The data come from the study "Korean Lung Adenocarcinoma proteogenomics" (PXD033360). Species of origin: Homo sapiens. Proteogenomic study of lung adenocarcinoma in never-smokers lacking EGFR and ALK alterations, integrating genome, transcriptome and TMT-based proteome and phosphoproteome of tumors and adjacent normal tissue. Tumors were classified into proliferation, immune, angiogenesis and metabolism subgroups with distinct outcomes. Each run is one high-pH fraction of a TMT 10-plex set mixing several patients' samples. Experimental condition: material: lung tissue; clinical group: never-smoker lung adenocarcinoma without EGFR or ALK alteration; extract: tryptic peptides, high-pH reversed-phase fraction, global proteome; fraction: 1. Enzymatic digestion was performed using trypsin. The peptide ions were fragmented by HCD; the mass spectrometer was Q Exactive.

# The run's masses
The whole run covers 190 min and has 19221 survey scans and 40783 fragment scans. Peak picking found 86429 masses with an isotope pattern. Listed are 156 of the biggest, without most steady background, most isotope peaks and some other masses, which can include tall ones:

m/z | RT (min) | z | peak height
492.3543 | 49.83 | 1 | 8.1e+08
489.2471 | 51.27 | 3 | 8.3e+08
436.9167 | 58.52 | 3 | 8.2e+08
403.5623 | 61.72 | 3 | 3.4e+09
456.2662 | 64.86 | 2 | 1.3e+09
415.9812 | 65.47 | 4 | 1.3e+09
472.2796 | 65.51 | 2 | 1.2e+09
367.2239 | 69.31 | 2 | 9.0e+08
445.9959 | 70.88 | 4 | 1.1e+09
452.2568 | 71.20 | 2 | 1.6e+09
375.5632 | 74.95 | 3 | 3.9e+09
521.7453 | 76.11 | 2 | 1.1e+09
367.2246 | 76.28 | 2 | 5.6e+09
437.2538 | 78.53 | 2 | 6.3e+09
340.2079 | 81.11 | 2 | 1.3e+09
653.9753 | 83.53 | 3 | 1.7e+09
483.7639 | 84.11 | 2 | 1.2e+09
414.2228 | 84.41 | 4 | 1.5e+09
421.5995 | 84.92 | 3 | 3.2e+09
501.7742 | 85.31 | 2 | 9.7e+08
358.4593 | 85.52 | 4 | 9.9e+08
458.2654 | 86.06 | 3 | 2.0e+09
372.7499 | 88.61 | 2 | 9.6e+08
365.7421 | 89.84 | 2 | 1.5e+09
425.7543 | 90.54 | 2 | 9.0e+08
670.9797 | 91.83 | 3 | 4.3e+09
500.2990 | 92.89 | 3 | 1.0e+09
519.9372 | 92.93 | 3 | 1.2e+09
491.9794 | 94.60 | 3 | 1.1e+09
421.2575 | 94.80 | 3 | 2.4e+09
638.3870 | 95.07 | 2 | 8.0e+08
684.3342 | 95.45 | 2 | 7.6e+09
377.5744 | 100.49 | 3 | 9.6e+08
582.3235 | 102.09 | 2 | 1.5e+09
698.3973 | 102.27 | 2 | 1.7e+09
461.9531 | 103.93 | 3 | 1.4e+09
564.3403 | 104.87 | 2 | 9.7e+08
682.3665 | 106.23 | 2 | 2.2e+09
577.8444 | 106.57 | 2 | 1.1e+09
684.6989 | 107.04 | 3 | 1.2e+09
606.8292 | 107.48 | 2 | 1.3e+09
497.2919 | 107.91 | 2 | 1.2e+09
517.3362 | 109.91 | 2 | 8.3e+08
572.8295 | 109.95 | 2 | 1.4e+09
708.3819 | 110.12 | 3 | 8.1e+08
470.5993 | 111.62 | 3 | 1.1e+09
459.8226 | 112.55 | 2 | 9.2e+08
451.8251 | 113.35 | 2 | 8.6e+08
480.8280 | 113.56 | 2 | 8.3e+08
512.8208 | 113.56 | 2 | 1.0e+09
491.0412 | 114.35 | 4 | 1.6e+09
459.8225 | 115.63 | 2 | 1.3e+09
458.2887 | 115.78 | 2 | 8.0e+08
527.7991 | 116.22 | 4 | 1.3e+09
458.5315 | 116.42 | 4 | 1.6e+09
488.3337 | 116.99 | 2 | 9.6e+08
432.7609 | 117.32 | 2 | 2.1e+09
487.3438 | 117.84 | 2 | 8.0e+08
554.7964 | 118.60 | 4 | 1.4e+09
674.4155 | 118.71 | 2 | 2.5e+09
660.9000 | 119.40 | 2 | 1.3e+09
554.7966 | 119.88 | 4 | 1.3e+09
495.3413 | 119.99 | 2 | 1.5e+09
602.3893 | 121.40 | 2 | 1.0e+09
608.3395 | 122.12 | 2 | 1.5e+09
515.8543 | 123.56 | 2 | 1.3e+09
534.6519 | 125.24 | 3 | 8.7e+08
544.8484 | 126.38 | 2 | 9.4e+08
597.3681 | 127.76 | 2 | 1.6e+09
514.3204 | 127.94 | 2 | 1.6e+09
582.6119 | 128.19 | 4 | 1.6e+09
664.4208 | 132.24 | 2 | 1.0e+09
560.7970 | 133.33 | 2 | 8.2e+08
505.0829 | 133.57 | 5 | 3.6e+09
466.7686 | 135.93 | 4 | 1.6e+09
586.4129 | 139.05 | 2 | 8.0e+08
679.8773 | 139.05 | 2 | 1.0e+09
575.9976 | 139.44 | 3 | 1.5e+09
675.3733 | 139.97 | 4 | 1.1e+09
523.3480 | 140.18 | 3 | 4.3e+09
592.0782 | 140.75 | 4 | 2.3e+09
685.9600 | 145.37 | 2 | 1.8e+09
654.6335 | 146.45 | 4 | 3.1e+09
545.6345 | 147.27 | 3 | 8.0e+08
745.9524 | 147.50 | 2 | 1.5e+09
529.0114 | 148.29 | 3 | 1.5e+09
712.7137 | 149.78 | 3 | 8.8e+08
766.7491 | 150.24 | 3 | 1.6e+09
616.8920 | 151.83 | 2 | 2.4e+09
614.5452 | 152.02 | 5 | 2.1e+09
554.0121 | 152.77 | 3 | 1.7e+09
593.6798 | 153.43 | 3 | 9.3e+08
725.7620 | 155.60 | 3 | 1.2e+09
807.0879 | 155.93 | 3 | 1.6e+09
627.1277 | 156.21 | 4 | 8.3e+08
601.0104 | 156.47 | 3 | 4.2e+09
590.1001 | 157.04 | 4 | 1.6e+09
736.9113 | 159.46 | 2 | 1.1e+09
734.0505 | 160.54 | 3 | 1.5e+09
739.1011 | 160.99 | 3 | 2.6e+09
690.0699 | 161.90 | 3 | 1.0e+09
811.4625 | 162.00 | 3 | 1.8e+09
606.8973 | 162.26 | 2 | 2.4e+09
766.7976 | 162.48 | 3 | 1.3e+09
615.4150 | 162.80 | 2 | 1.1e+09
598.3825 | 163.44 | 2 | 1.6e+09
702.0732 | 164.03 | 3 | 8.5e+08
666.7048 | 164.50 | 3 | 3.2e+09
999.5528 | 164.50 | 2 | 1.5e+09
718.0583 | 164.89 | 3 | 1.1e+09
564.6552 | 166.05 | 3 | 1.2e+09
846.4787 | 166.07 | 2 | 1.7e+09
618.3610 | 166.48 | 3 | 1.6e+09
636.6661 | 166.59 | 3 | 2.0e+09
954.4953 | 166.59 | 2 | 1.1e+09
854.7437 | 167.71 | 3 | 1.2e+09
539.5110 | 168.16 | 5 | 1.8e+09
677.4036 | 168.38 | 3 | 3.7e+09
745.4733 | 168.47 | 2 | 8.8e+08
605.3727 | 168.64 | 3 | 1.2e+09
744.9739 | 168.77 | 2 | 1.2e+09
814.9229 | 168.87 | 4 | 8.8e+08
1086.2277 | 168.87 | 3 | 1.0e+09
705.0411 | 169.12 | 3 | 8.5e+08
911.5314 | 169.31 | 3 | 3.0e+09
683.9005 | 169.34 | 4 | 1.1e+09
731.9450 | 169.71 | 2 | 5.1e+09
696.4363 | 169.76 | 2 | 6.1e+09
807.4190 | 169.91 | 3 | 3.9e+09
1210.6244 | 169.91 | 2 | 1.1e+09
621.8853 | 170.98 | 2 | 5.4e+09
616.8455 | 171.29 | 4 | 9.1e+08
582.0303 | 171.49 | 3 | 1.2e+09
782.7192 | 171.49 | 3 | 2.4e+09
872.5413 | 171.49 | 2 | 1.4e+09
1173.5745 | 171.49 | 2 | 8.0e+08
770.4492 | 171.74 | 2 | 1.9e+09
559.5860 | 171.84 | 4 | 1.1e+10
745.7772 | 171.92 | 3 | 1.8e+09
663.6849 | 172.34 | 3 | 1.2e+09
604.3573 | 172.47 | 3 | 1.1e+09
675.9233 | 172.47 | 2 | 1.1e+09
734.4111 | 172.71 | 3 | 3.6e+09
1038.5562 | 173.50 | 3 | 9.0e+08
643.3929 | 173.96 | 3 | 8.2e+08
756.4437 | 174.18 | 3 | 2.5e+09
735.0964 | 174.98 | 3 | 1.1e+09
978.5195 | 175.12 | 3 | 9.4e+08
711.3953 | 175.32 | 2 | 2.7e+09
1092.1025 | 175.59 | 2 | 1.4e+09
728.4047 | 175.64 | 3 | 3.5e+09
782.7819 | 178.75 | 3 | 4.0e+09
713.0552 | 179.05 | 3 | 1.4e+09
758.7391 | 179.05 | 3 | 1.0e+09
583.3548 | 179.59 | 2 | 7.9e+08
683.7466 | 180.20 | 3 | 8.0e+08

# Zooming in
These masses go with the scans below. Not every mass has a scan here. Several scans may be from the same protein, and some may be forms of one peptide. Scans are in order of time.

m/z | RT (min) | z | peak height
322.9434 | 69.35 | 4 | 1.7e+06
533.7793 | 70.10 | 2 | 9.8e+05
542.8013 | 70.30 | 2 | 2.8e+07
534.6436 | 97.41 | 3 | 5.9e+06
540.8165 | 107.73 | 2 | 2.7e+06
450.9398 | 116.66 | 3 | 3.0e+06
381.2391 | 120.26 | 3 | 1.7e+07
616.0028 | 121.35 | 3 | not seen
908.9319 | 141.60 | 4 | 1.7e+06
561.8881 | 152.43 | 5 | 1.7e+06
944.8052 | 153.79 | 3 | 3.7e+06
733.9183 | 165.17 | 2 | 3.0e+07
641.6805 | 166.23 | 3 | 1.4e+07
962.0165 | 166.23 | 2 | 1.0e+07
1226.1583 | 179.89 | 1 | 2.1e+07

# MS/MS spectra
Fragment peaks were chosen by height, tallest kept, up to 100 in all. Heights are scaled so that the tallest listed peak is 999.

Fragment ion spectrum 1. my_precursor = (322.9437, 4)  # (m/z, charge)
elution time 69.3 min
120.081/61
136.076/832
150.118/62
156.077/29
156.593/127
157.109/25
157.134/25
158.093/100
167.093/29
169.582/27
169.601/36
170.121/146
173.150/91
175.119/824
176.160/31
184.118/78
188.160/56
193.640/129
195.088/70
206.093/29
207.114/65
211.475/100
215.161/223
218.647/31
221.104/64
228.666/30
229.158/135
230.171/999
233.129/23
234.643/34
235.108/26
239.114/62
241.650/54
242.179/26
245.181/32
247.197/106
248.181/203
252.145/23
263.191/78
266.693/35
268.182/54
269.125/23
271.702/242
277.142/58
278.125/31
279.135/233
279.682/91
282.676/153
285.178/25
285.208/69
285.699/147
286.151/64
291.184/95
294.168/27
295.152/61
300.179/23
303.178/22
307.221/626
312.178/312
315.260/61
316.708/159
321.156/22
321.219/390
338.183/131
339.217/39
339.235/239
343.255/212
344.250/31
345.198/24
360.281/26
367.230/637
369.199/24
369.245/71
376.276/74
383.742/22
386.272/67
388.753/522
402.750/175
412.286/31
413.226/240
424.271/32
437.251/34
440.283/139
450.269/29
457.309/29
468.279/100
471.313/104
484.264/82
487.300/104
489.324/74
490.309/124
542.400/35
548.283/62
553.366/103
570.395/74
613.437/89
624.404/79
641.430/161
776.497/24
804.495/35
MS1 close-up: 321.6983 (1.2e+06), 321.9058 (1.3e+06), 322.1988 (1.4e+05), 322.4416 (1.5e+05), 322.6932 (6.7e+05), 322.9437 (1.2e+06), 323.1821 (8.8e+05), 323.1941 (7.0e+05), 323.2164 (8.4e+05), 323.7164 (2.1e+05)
Leading candidate: [+229.1629]-RAIAYATHR via the M+1 peak
How sure: 0.99
Other possibilities: none found
Source protein: Proteasome subunit beta type-8 (PSMB8, P28062)
Peak labels: 136.076 = immonium Y, 156.593 = y2²⁺, 157.109 = y1-H2O, 158.093 = y1-NH3, 175.119 = y1, 193.640 = b1²⁺, 207.114 = y3²⁺, 229.158 = b2²⁺, 230.171 = whole tag, 285.699 = b3²⁺, 294.168 = y2-H2O, 295.152 = y2-NH3, 312.178 = y2, 321.219 = b4²⁺, 386.272 = b1, 402.750 = b5²⁺, 413.226 = y3, 440.283 = b2-NH3, 457.309 = b2, 484.264 = y4, 542.400 = a3, 553.366 = b3-NH3, 570.395 = b3, 613.437 = a4, 624.404 = b4-NH3, 641.430 = b4, 776.497 = a5, 804.495 = b5

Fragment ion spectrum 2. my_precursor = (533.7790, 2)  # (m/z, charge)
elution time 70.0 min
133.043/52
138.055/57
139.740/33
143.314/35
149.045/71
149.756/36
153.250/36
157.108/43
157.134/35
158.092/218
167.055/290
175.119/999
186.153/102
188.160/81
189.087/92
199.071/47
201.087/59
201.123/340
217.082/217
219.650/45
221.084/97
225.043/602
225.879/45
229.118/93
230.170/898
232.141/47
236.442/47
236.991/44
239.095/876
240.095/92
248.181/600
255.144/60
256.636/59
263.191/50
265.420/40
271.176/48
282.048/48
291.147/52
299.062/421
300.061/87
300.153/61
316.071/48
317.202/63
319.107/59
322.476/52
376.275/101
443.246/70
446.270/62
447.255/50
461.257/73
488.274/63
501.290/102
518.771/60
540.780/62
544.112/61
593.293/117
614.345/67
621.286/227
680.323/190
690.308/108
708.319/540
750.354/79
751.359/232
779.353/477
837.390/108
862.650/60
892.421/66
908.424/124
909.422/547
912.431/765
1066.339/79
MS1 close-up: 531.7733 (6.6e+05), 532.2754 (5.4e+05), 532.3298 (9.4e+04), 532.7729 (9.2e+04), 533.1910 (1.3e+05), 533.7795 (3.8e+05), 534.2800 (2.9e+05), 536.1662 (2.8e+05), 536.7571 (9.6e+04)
Leading candidate: [+229.1629]-SGSC[+57.0215]SAIR
How sure: 0.95
Other possibilities: none found
Source protein: Ribosomal L1 domain-containing protein 1 (RSL1D1, O76021)
Peak labels: 133.043 = immonium C(cam), 157.108 = y1-H2O, 158.092 = y1-NH3, 175.119 = y1, 230.170 = whole tag, 271.176 = y2-NH3, 317.202 = b1, 319.107 = int. C[+57.0215]SA, 443.246 = b3-H2O, 446.270 = y4, 461.257 = b3, 593.293 = a4, 621.286 = b4, 680.323 = a5, 690.308 = b5-H2O, 708.319 = b5, 750.354 = y7, 751.359 = a6, 779.353 = b6

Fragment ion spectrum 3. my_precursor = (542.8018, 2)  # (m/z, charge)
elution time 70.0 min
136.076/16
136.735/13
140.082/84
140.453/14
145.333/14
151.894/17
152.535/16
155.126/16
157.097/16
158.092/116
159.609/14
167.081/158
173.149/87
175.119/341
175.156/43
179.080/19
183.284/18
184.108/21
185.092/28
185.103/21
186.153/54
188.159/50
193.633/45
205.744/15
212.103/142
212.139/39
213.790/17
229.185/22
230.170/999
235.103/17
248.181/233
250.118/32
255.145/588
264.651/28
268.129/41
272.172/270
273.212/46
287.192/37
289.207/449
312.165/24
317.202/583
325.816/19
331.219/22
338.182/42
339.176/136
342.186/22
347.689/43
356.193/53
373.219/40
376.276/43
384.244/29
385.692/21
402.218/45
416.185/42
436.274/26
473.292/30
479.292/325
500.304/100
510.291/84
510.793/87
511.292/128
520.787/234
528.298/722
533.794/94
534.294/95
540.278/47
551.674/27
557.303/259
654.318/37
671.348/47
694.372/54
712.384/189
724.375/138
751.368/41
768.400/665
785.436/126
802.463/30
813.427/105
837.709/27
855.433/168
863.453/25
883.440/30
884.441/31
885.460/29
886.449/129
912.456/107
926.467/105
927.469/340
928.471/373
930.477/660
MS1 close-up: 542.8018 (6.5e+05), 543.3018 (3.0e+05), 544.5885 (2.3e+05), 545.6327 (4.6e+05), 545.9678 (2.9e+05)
Leading candidate: [+229.1629]-SPNPSTPR
How sure: 0.99
Other possibilities: none found
Source protein: Ribosomal L1 domain-containing protein 1 (RSL1D1, O76021)
Peak labels: 157.097 = int. PS-CO, 158.092 = y1-NH3, 167.081 = int. PS-H2O, 175.119 = y1, 184.108 = int. PN-CO, 185.092 = int. PS, 212.103 = int. PN, 230.170 = whole tag, 255.145 = y2-NH3, 272.172 = y2, 289.207 = a1, 317.202 = b1, 356.193 = y3-NH3, 373.219 = y3, 500.304 = a3, 510.291 = b3-H2O, 528.298 = b3, 533.794 = prec-H2O²⁺, 534.294 = prec-H2O²⁺+i, 540.278 = y5-NH3, 557.303 = y5, 654.318 = y6-NH3, 671.348 = y6, 694.372 = b5-H2O, 712.384 = b5, 751.368 = y7-NH3, 768.400 = y7, 785.436 = a6, 813.427 = b6

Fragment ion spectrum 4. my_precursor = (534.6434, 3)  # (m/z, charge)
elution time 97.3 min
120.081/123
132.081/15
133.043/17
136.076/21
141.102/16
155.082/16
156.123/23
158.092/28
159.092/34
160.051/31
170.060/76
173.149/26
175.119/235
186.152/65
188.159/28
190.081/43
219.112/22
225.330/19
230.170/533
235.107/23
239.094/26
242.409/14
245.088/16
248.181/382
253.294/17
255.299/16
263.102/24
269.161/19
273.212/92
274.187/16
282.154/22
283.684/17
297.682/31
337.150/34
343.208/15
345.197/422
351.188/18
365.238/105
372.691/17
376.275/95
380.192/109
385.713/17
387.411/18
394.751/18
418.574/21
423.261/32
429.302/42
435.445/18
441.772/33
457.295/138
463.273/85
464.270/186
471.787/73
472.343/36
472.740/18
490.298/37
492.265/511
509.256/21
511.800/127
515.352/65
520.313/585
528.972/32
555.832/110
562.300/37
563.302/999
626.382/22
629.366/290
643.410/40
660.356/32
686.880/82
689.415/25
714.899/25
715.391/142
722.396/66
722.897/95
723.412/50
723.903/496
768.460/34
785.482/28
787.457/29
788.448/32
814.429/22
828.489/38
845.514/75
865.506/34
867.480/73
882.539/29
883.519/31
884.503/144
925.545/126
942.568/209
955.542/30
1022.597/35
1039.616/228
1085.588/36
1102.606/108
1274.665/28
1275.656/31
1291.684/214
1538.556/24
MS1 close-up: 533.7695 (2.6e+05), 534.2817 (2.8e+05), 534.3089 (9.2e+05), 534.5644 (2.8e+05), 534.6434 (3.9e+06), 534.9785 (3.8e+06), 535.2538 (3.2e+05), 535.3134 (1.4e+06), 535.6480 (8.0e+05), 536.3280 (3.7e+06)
Leading candidate: [+229.1629]-DFAPPGQQK[+229.1629]R
How sure: 0.99
Other possibilities: none found
Source protein: Voltage-gated monoatomic cation channel TMEM109 (TMEM109, Q9BVC6)
Peak labels: 120.081 = immonium F, 155.082 = int. PG, 158.092 = y1-NH3, 175.119 = y1, 219.112 = int. FA, 230.170 = whole tag, 345.197 = b1, 380.192 = int. PPGQ, 394.751 = y4²⁺, 423.261 = y5²⁺, 463.273 = y6-NH3²⁺, 464.270 = a2, 471.787 = y6²⁺, 492.265 = b2, 511.800 = y7-NH3²⁺, 515.352 = y2-NH3, 520.313 = y7²⁺, 528.972 = prec-NH3³⁺, 555.832 = y8²⁺, 563.302 = b3, 629.366 = y9²⁺, 643.410 = y3-NH3, 660.356 = b4, 768.460 = int. PGQQK[+229.1629], 814.429 = b6, 828.489 = y5-NH3, 845.514 = y5, 865.506 = int. PPGQQK[+229.1629], 925.545 = y6-NH3, 942.568 = y6, 1022.597 = y7-NH3, 1039.616 = y7

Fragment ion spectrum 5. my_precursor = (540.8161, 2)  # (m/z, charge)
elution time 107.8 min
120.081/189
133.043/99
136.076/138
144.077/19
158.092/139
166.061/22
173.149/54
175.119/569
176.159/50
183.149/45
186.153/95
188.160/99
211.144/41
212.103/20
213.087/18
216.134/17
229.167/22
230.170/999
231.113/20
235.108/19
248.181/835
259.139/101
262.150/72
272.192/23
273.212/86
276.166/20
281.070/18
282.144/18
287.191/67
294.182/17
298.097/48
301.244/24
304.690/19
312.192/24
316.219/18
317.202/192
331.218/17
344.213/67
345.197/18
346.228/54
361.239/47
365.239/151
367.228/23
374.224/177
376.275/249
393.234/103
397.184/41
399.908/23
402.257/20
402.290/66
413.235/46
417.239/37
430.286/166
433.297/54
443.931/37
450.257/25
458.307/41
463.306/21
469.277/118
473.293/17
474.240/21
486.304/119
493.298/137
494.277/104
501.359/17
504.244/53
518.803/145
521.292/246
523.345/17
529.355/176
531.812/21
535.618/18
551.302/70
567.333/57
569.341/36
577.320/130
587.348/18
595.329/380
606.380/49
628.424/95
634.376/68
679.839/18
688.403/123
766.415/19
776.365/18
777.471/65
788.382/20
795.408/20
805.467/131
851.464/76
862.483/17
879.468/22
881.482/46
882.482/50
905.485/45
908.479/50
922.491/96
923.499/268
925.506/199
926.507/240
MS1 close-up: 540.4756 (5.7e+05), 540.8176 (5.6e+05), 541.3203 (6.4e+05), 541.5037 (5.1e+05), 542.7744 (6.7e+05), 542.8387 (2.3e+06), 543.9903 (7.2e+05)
Leading candidate: [+229.1629]-YTTPLTR
How sure: 0.90
Other possibilities: none found
Source protein: Amine oxidase [copper-containing] 3 (AOC3, Q16853)
Peak labels: 136.076 = immonium Y, 158.092 = y1-NH3, 175.119 = y1, 230.170 = whole tag, 259.139 = y2-NH3, 276.166 = y2, 294.182 = y5²⁺, 312.192 = int. TPL, 365.239 = a1, 393.234 = b1, 469.277 = y4-NH3, 486.304 = y4, 494.277 = b2, 531.812 = prec-H2O²⁺, 567.333 = a3, 569.341 = y5-H2O, 577.320 = b3-H2O, 587.348 = y5, 595.329 = b3, 688.403 = y6, 777.471 = a5, 805.467 = b5

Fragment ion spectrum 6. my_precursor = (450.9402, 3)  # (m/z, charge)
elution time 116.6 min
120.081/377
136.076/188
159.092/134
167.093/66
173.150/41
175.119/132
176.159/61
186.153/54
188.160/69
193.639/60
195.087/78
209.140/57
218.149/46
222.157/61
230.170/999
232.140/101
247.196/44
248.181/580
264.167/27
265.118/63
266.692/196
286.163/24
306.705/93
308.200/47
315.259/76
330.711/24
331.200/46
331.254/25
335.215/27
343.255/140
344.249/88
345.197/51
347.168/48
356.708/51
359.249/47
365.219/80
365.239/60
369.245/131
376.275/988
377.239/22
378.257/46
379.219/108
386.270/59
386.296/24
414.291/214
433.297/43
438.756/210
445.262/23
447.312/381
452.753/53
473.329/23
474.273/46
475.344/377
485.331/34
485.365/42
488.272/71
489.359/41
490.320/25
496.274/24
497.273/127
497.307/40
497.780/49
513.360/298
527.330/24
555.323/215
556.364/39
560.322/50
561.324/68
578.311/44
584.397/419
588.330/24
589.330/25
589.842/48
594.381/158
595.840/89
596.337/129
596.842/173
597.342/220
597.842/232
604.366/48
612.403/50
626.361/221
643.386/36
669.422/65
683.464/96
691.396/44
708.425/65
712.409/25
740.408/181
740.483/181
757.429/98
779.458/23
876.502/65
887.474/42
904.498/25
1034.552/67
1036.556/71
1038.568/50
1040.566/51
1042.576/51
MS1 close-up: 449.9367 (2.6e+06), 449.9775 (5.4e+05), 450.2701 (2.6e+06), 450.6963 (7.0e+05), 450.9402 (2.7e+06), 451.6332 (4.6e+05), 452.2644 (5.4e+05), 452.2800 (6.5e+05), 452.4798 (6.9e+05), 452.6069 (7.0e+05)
Leading candidate: [+229.1629]-RWANFAK[+229.1629]
How sure: 0.99
Other possibilities: none found
Source protein: Cholinesterase (BCHE, P06276)
Peak labels: 120.081 = immonium F, 159.092 = immonium W, 193.639 = b1²⁺, 230.170 = whole tag, 359.249 = y1-NH3, 376.275 = y1, 379.219 = b4²⁺, 386.270 = b1, 445.262 = prec-NH3³⁺, 447.312 = y2, 452.753 = b5²⁺, 488.272 = b6²⁺, 555.323 = b2-NH3, 594.381 = y3, 626.361 = b3-NH3, 643.386 = b3, 691.396 = y4-NH3, 708.425 = y4, 740.408 = b4-NH3, 757.429 = b4, 779.458 = y5, 876.502 = a5, 887.474 = b5-NH3, 904.498 = b5

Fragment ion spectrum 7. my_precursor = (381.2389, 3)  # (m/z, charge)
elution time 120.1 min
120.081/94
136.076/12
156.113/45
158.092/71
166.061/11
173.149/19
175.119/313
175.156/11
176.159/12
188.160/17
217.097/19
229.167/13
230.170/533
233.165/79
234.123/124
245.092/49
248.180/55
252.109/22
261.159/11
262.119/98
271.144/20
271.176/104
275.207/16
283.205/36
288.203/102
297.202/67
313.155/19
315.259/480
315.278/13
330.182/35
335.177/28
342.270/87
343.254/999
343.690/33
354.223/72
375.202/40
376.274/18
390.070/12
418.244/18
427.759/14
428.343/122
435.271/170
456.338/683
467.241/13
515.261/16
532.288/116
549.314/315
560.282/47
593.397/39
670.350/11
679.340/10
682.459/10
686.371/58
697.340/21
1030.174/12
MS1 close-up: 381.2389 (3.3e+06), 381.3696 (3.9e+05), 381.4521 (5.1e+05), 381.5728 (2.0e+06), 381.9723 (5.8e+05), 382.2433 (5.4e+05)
Leading candidate: [+229.1629]-IIHNFIR
How sure: 0.99
Other possibilities: none found
Source protein: LanC-like protein 2 (LANCL2, Q9NS86)
Peak labels: 120.081 = immonium F, 158.092 = y1-NH3, 175.119 = y1, 230.170 = whole tag, 233.165 = int. FI-CO, 234.123 = int. NF-CO, 252.109 = int. HN, 261.159 = int. FI, 262.119 = int. NF, 271.176 = y2-NH3, 288.203 = y2, 297.202 = b3²⁺, 315.259 = a1, 335.177 = y5-NH3²⁺, 343.254 = b1, 343.690 = y5²⁺, 354.223 = b4²⁺, 375.202 = int. NFI, 418.244 = y3-NH3, 427.759 = b5²⁺, 428.343 = a2, 435.271 = y3, 456.338 = b2, 532.288 = y4-NH3, 549.314 = y4, 593.397 = b3, 686.371 = y5

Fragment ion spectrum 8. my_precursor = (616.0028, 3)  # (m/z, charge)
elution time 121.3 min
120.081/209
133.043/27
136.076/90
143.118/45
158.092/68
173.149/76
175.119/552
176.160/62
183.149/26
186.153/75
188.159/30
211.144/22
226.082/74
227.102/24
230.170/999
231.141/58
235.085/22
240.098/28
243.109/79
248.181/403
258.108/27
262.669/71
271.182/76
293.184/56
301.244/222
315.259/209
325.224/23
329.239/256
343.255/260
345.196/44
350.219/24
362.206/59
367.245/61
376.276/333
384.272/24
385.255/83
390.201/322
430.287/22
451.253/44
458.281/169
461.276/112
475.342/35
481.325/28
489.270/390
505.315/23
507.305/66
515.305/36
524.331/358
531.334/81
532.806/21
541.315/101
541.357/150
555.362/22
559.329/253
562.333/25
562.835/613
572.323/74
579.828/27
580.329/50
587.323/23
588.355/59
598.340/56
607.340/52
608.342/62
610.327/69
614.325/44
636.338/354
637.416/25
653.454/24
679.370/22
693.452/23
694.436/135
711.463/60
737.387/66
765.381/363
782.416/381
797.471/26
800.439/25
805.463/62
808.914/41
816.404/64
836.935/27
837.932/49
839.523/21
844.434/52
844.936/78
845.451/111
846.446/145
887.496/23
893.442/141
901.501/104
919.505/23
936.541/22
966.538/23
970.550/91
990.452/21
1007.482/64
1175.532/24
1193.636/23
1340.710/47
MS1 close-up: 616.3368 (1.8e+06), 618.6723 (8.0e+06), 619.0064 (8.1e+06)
Leading candidate: [+229.1629]-C[+57.0215]VFEQNQGLPLRR
How sure: 0.99
Other possibilities: none found
Source protein: Amine oxidase [copper-containing] 3 (AOC3, Q16853)
Peak labels: 120.081 = immonium F, 133.043 = immonium C(cam), 158.092 = y1-NH3, 175.119 = y1, 230.170 = whole tag, 262.669 = y4-NH3²⁺, 271.182 = y4²⁺, 362.206 = a1, 367.245 = int. PLR, 390.201 = b1, 461.276 = a2, 489.270 = b2, 524.331 = y4-NH3, 532.806 = y9-NH3²⁺, 541.315 = y9²⁺, 541.357 = y4, 608.342 = a3, 610.327 = prec-NH3³⁺, 636.338 = b3, 637.416 = y5-NH3, 679.370 = y11²⁺, 694.436 = y6-NH3, 711.463 = y6, 737.387 = a4, 765.381 = b4, 839.523 = y7, 893.442 = b5, 936.541 = y8-NH3, 990.452 = b6-NH3, 1007.482 = b6, 1175.532 = b8-NH3, 1193.636 = y10-NH3, 1340.710 = y11-NH3

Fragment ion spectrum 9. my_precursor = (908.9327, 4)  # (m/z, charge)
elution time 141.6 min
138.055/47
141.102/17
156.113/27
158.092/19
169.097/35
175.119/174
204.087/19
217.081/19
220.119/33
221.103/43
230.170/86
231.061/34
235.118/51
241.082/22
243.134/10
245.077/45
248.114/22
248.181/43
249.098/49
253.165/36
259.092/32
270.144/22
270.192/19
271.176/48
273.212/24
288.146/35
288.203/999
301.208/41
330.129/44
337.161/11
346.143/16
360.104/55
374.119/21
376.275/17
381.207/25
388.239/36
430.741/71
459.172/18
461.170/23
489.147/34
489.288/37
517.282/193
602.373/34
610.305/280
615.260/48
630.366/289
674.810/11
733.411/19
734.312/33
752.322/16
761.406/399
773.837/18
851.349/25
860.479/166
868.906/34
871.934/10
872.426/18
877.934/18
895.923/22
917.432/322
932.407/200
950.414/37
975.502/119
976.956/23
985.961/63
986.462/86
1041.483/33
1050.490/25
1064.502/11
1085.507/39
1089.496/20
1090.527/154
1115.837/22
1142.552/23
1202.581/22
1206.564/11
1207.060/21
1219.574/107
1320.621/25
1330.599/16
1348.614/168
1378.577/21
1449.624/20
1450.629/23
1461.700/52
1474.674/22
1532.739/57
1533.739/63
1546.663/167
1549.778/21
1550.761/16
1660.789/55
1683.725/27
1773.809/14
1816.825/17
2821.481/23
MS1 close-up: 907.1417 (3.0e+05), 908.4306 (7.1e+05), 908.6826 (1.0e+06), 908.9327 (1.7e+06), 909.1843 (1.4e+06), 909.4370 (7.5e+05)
Leading candidate: [+229.1629]-ASEIMVDDEELAQHPATTEDIRVC[+57.0215]C[+57.0215]QDIR via the M+2 peak
How sure: 0.99
Other possibilities: none found
Source protein: pre-rRNA 2'-O-ribose RNA methyltransferase FTSJ3 (FTSJ3, Q8IY81)
Peak labels: 141.102 = int. PA-CO, 158.092 = y1-NH3, 169.097 = int. PA, 175.119 = y1, 217.081 = int. SE, 230.170 = whole tag, 231.061 = int. DD, 235.118 = int. HP, 241.082 = int. EE-H2O, 243.134 = int. EI, 245.077 = int. DE, 259.092 = int. EE, 270.144 = int. PAT, 270.192 = y2-H2O, 271.176 = y2-NH3, 273.212 = a1, 288.203 = y2, 301.208 = b1, 330.129 = int. VDD, 337.161 = y5-H2O²⁺, 346.143 = int. MVD, 360.104 = int. DDE, 374.119 = int. DEE, 388.239 = b2, 459.172 = int. VDDE, 461.170 = int. MVDD, 489.147 = int. DDEE, 489.288 = a3, 517.282 = b3, 602.373 = a4, 610.305 = y9²⁺, 615.260 = int. PATTED, 630.366 = b4, 733.411 = a5, 761.406 = b5, 851.349 = y6, 860.479 = b6, 868.906 = y14²⁺, 917.432 = y15²⁺, 932.407 = y7-H2O, 950.414 = y7, 975.502 = b7, 976.956 = y16-H2O²⁺, 985.961 = y16²⁺, 986.462 = y16²⁺+i, 1041.483 = y17-NH3²⁺, 1085.507 = y18²⁺, 1089.496 = y8-NH3, 1090.527 = b8, 1202.581 = y9-NH3, 1206.564 = b20²⁺, 1207.060 = b20²⁺+i, 1219.574 = b9, 1320.621 = a10, 1330.599 = b10-H2O, 1348.614 = b10, 1461.700 = b11, 1532.739 = b12, 1533.739 = b12+i, 1660.789 = b13, 1816.825 = y15-NH3

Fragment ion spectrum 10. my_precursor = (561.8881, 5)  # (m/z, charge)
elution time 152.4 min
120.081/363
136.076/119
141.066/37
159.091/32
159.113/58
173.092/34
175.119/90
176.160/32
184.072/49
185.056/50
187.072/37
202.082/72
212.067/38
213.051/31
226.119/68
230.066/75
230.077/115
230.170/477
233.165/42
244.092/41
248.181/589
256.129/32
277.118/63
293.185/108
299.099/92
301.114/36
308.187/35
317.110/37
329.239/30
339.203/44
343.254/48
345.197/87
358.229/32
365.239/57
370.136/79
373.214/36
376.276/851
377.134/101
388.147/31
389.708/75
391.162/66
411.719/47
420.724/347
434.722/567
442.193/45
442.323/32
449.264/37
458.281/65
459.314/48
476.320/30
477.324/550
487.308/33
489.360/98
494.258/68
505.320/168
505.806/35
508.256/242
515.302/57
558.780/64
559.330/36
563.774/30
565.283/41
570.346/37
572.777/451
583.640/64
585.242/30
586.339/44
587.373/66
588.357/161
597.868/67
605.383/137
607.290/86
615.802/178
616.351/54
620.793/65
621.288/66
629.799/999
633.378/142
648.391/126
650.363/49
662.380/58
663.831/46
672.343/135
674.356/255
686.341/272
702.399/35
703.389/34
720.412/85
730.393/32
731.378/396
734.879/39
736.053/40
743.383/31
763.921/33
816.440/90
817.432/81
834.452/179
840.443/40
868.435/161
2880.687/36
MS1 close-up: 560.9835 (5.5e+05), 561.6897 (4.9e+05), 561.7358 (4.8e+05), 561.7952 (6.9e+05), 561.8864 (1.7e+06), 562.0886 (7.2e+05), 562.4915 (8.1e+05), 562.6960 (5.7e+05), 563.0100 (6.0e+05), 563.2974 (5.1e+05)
Leading candidate: [+229.1629]-DLTDGHFENILADNSVNDQTK[+229.1629] via the M+1 peak
How sure: 0.98
Other possibilities: none found
Source protein: Serpin B5 (SERPINB5, P36952)
Peak labels: 120.081 = immonium F, 184.072 = int. NS-H2O, 187.072 = int. AD, 202.082 = int. NS, 230.077 = int. DN, 230.170 = whole tag, 244.092 = int. EN, 277.118 = int. FE, 299.099 = int. DNS-H2O, 301.114 = int. ADN, 317.110 = int. DNS, 345.197 = b1, 376.276 = y1, 388.147 = int. ADNS, 391.162 = int. FEN, 434.722 = b6²⁺, 458.281 = b2, 459.314 = y2-H2O, 477.324 = y2, 508.256 = b7²⁺, 559.330 = b3, 563.774 = b8-H2O²⁺, 572.777 = b8²⁺, 587.373 = y3-H2O, 588.357 = y3-NH3, 605.383 = y3, 620.793 = b9-H2O²⁺, 621.288 = b9-NH3²⁺, 629.799 = b9²⁺, 674.356 = b4, 686.341 = b10²⁺, 702.399 = y4-H2O, 703.389 = y4-NH3, 720.412 = y4, 731.378 = b5, 816.440 = y5-H2O, 817.432 = y5-NH3, 834.452 = y5, 840.443 = a6, 868.435 = b6

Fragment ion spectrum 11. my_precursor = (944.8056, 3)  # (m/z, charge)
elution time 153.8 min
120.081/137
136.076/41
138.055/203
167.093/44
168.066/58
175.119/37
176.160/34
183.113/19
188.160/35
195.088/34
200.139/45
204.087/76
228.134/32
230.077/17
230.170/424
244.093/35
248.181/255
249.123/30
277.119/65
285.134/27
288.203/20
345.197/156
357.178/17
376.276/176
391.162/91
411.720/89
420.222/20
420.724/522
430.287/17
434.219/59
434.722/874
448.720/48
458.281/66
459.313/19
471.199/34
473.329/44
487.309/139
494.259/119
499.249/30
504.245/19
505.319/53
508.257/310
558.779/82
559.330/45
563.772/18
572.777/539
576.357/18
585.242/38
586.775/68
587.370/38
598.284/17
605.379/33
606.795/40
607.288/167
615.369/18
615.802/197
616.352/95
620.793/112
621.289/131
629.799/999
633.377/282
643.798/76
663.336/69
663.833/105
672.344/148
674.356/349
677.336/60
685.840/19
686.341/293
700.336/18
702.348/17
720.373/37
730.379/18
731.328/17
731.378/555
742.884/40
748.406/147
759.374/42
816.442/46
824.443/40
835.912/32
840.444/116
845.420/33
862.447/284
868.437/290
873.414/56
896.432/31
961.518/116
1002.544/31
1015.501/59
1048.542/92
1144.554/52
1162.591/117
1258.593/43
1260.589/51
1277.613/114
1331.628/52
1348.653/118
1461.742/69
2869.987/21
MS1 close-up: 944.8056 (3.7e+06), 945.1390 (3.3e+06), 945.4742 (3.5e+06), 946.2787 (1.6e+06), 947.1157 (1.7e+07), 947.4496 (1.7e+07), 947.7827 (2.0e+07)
Leading candidate: [+229.1629]-DLTDGHFENILADNSVNDQT[+27.9949]K[+229.1629]
How sure: 0.90
Other possibilities: none found
Source protein: Serpin B5 (SERPINB5, P36952)
Peak labels: 120.081 = immonium F, 167.093 = int. GH-CO, 195.088 = int. GH, 200.139 = int. NI-CO, 228.134 = int. NI, 230.077 = int. DN, 230.170 = whole tag, 244.093 = int. EN, 249.123 = int. FE-CO, 277.119 = int. FE, 285.134 = int. HF, 345.197 = b1, 357.178 = int. ENI, 376.276 = y1, 391.162 = int. FEN, 430.287 = a2, 434.722 = b6²⁺, 458.281 = b2, 471.199 = int. GHFE, 487.309 = y2-H2O, 499.249 = b7-H2O²⁺, 504.245 = int. FENI, 505.319 = y2, 508.257 = b7²⁺, 559.330 = b3, 563.772 = b8-H2O²⁺, 572.777 = b8²⁺, 615.369 = y3-H2O, 616.352 = y3-NH3, 620.793 = b9-H2O²⁺, 621.289 = b9-NH3²⁺, 629.799 = b9²⁺, 633.377 = y3, 674.356 = b4, 677.336 = b10-H2O²⁺, 686.341 = b10²⁺, 731.378 = b5, 742.884 = b11²⁺, 748.406 = y4, 835.912 = b13²⁺, 840.444 = a6, 845.420 = y5-NH3, 862.447 = y5, 868.437 = b6, 961.518 = y6, 1015.501 = b7, 1048.542 = y7, 1144.554 = b8, 1162.591 = y8, 1258.593 = b9, 1260.589 = y9-NH3, 1277.613 = y9, 1331.628 = y10-NH3, 1348.653 = y10, 1461.742 = y11

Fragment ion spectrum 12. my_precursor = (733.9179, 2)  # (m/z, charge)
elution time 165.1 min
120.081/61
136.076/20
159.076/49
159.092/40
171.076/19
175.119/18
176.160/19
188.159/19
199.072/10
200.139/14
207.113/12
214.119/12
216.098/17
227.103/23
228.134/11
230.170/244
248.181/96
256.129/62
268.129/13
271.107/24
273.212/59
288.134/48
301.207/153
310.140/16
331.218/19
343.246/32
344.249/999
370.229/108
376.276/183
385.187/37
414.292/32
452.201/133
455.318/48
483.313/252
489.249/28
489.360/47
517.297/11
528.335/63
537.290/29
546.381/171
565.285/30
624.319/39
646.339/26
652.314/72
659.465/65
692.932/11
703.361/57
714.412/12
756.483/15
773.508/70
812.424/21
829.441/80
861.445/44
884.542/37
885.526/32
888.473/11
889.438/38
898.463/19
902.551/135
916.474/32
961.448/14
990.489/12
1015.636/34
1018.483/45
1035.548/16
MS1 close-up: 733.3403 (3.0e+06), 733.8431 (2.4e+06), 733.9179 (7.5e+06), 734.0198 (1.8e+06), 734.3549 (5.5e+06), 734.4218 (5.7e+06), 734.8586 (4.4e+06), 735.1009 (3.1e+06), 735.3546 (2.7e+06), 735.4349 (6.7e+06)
Leading candidate: [+229.1629]-AC[+47.9847]LENLGLK[+229.1629]
How sure: 0.90
Other possibilities: none found
Source protein: Serpin B5 (SERPINB5, P36952)
Peak labels: 230.170 = whole tag, 273.212 = a1, 301.207 = b1, 376.276 = y1, 452.201 = b2, 489.360 = y2, 537.290 = a3, 546.381 = y3, 565.285 = b3, 659.465 = y4, 756.483 = y5-NH3, 773.508 = y5, 884.542 = y6-H2O, 885.526 = y6-NH3, 902.551 = y6, 961.448 = b7-NH3, 1015.636 = y7

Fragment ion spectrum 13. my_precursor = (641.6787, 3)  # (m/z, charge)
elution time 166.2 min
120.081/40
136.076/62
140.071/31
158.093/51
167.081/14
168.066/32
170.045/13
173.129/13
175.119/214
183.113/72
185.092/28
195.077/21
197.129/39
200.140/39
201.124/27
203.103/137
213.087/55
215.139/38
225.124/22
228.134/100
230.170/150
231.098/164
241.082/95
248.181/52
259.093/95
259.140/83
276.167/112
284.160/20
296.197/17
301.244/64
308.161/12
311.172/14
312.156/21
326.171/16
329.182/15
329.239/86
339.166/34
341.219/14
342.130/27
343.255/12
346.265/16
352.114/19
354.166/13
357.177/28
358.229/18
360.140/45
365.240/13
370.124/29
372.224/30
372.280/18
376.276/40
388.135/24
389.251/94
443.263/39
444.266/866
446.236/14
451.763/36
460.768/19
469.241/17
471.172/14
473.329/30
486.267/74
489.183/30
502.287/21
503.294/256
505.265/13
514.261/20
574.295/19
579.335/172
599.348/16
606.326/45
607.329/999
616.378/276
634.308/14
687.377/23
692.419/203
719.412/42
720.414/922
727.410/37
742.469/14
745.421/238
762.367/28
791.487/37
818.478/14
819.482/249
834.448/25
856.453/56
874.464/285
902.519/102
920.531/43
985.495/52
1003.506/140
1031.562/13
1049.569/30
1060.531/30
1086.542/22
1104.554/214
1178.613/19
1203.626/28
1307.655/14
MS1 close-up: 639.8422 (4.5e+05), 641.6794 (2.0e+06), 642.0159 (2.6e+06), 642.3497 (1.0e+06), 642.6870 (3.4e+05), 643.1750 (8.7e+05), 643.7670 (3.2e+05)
Leading candidate: [+229.1629]-VDYLVTEEEINLTR
How sure: 0.99
Other possibilities: none found
Source protein: Synaptojanin-2-binding protein (SYNJ2BP, P57105)
Peak labels: 136.076 = immonium Y, 158.093 = y1-NH3, 173.129 = int. VT-CO, 175.119 = y1, 183.113 = int. VT-H2O, 197.129 = int. LT-H2O, 200.140 = int. IN-CO, 201.124 = int. VT, 203.103 = int. TE-CO, 213.087 = int. TE-H2O, 215.139 = int. LT, 228.134 = int. IN, 230.170 = whole tag, 231.098 = int. TE, 241.082 = int. EE-H2O, 259.093 = int. EE, 259.140 = y2-NH3, 276.167 = y2, 301.244 = a1, 311.172 = int. NLT-H2O, 329.182 = int. NLT, 329.239 = b1, 339.166 = int. EIN-H2O, 341.219 = int. INL, 342.130 = int. TEE-H2O, 357.177 = int. EIN, 360.140 = int. TEE, 370.124 = int. EEE-H2O, 372.224 = y3-NH3, 388.135 = int. EEE, 389.251 = y3, 444.266 = b2, 486.267 = y4-NH3, 489.183 = int. TEEE, 503.294 = y4, 579.335 = a3, 599.348 = y5-NH3, 607.329 = b3, 616.378 = y5, 692.419 = a4, 720.414 = b4, 727.410 = y6-H2O, 745.421 = y6, 791.487 = a5, 819.482 = b5, 856.453 = y7-H2O, 874.464 = y7, 902.519 = b6-H2O, 920.531 = b6, 985.495 = y8-H2O, 1003.506 = y8, 1031.562 = b7-H2O, 1049.569 = b7, 1086.542 = y9-H2O, 1104.554 = y9, 1178.613 = b8, 1203.626 = y10, 1307.655 = b9

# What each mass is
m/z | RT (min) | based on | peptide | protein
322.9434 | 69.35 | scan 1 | [+229.1629]-RAIAYATHR via the M+1 peak | PSMB8
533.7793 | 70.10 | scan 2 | [+229.1629]-SGSC[+57.0215]SAIR | RSL1D1
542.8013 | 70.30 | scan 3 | [+229.1629]-SPNPSTPR | RSL1D1
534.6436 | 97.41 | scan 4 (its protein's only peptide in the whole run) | [+229.1629]-DFAPPGQQK[+229.1629]R | TMEM109 (rests on one peptide)
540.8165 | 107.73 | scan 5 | [+229.1629]-YTTPLTR | AOC3
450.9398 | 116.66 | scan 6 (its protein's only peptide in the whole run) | [+229.1629]-RWANFAK[+229.1629] | BCHE (rests on one peptide)
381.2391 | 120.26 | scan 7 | [+229.1629]-IIHNFIR | LANCL2
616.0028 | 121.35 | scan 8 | [+229.1629]-C[+57.0215]VFEQNQGLPLRR | AOC3
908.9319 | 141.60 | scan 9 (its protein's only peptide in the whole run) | [+229.1629]-ASEIMVDDEELAQHPATTEDIRVC[+57.0215]C[+57.0215]QDIR via the M+2 peak | FTSJ3 (rests on one peptide)
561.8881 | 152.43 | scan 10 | [+229.1629]-DLTDGHFENILADNSVNDQTK[+229.1629] via the M+1 peak | SERPINB5
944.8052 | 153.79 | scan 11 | [+229.1629]-DLTDGHFENILADNSVNDQT[+27.9949]K[+229.1629] | SERPINB5
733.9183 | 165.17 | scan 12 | [+229.1629]-AC[+47.9847]LENLGLK[+229.1629] | SERPINB5
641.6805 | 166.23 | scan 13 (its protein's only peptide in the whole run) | [+229.1629]-VDYLVTEEEINLTR | SYNJ2BP (rests on one peptide)
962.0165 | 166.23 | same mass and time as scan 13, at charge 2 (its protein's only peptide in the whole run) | [+229.1629]-VDYLVTEEEINLTR | SYNJ2BP (rests on one peptide)
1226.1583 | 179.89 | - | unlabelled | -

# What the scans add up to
- Scans 2 and 3: 2 peptides of Ribosomal L1 domain-containing protein 1 (RSL1D1, O76021). These scans cover residues 208-215 and 396-403 of its 490 residues.
- Scans 5 and 8: 2 peptides of Amine oxidase [copper-containing] 3 (AOC3, Q16853). These scans cover residues 394-400 and 430-442 of its 763 residues.
- Scans 10, 11 and 12: 2 peptides of Serpin B5 (SERPINB5, P36952). These scans cover residues 138-158 and 286-294 of its 375 residues.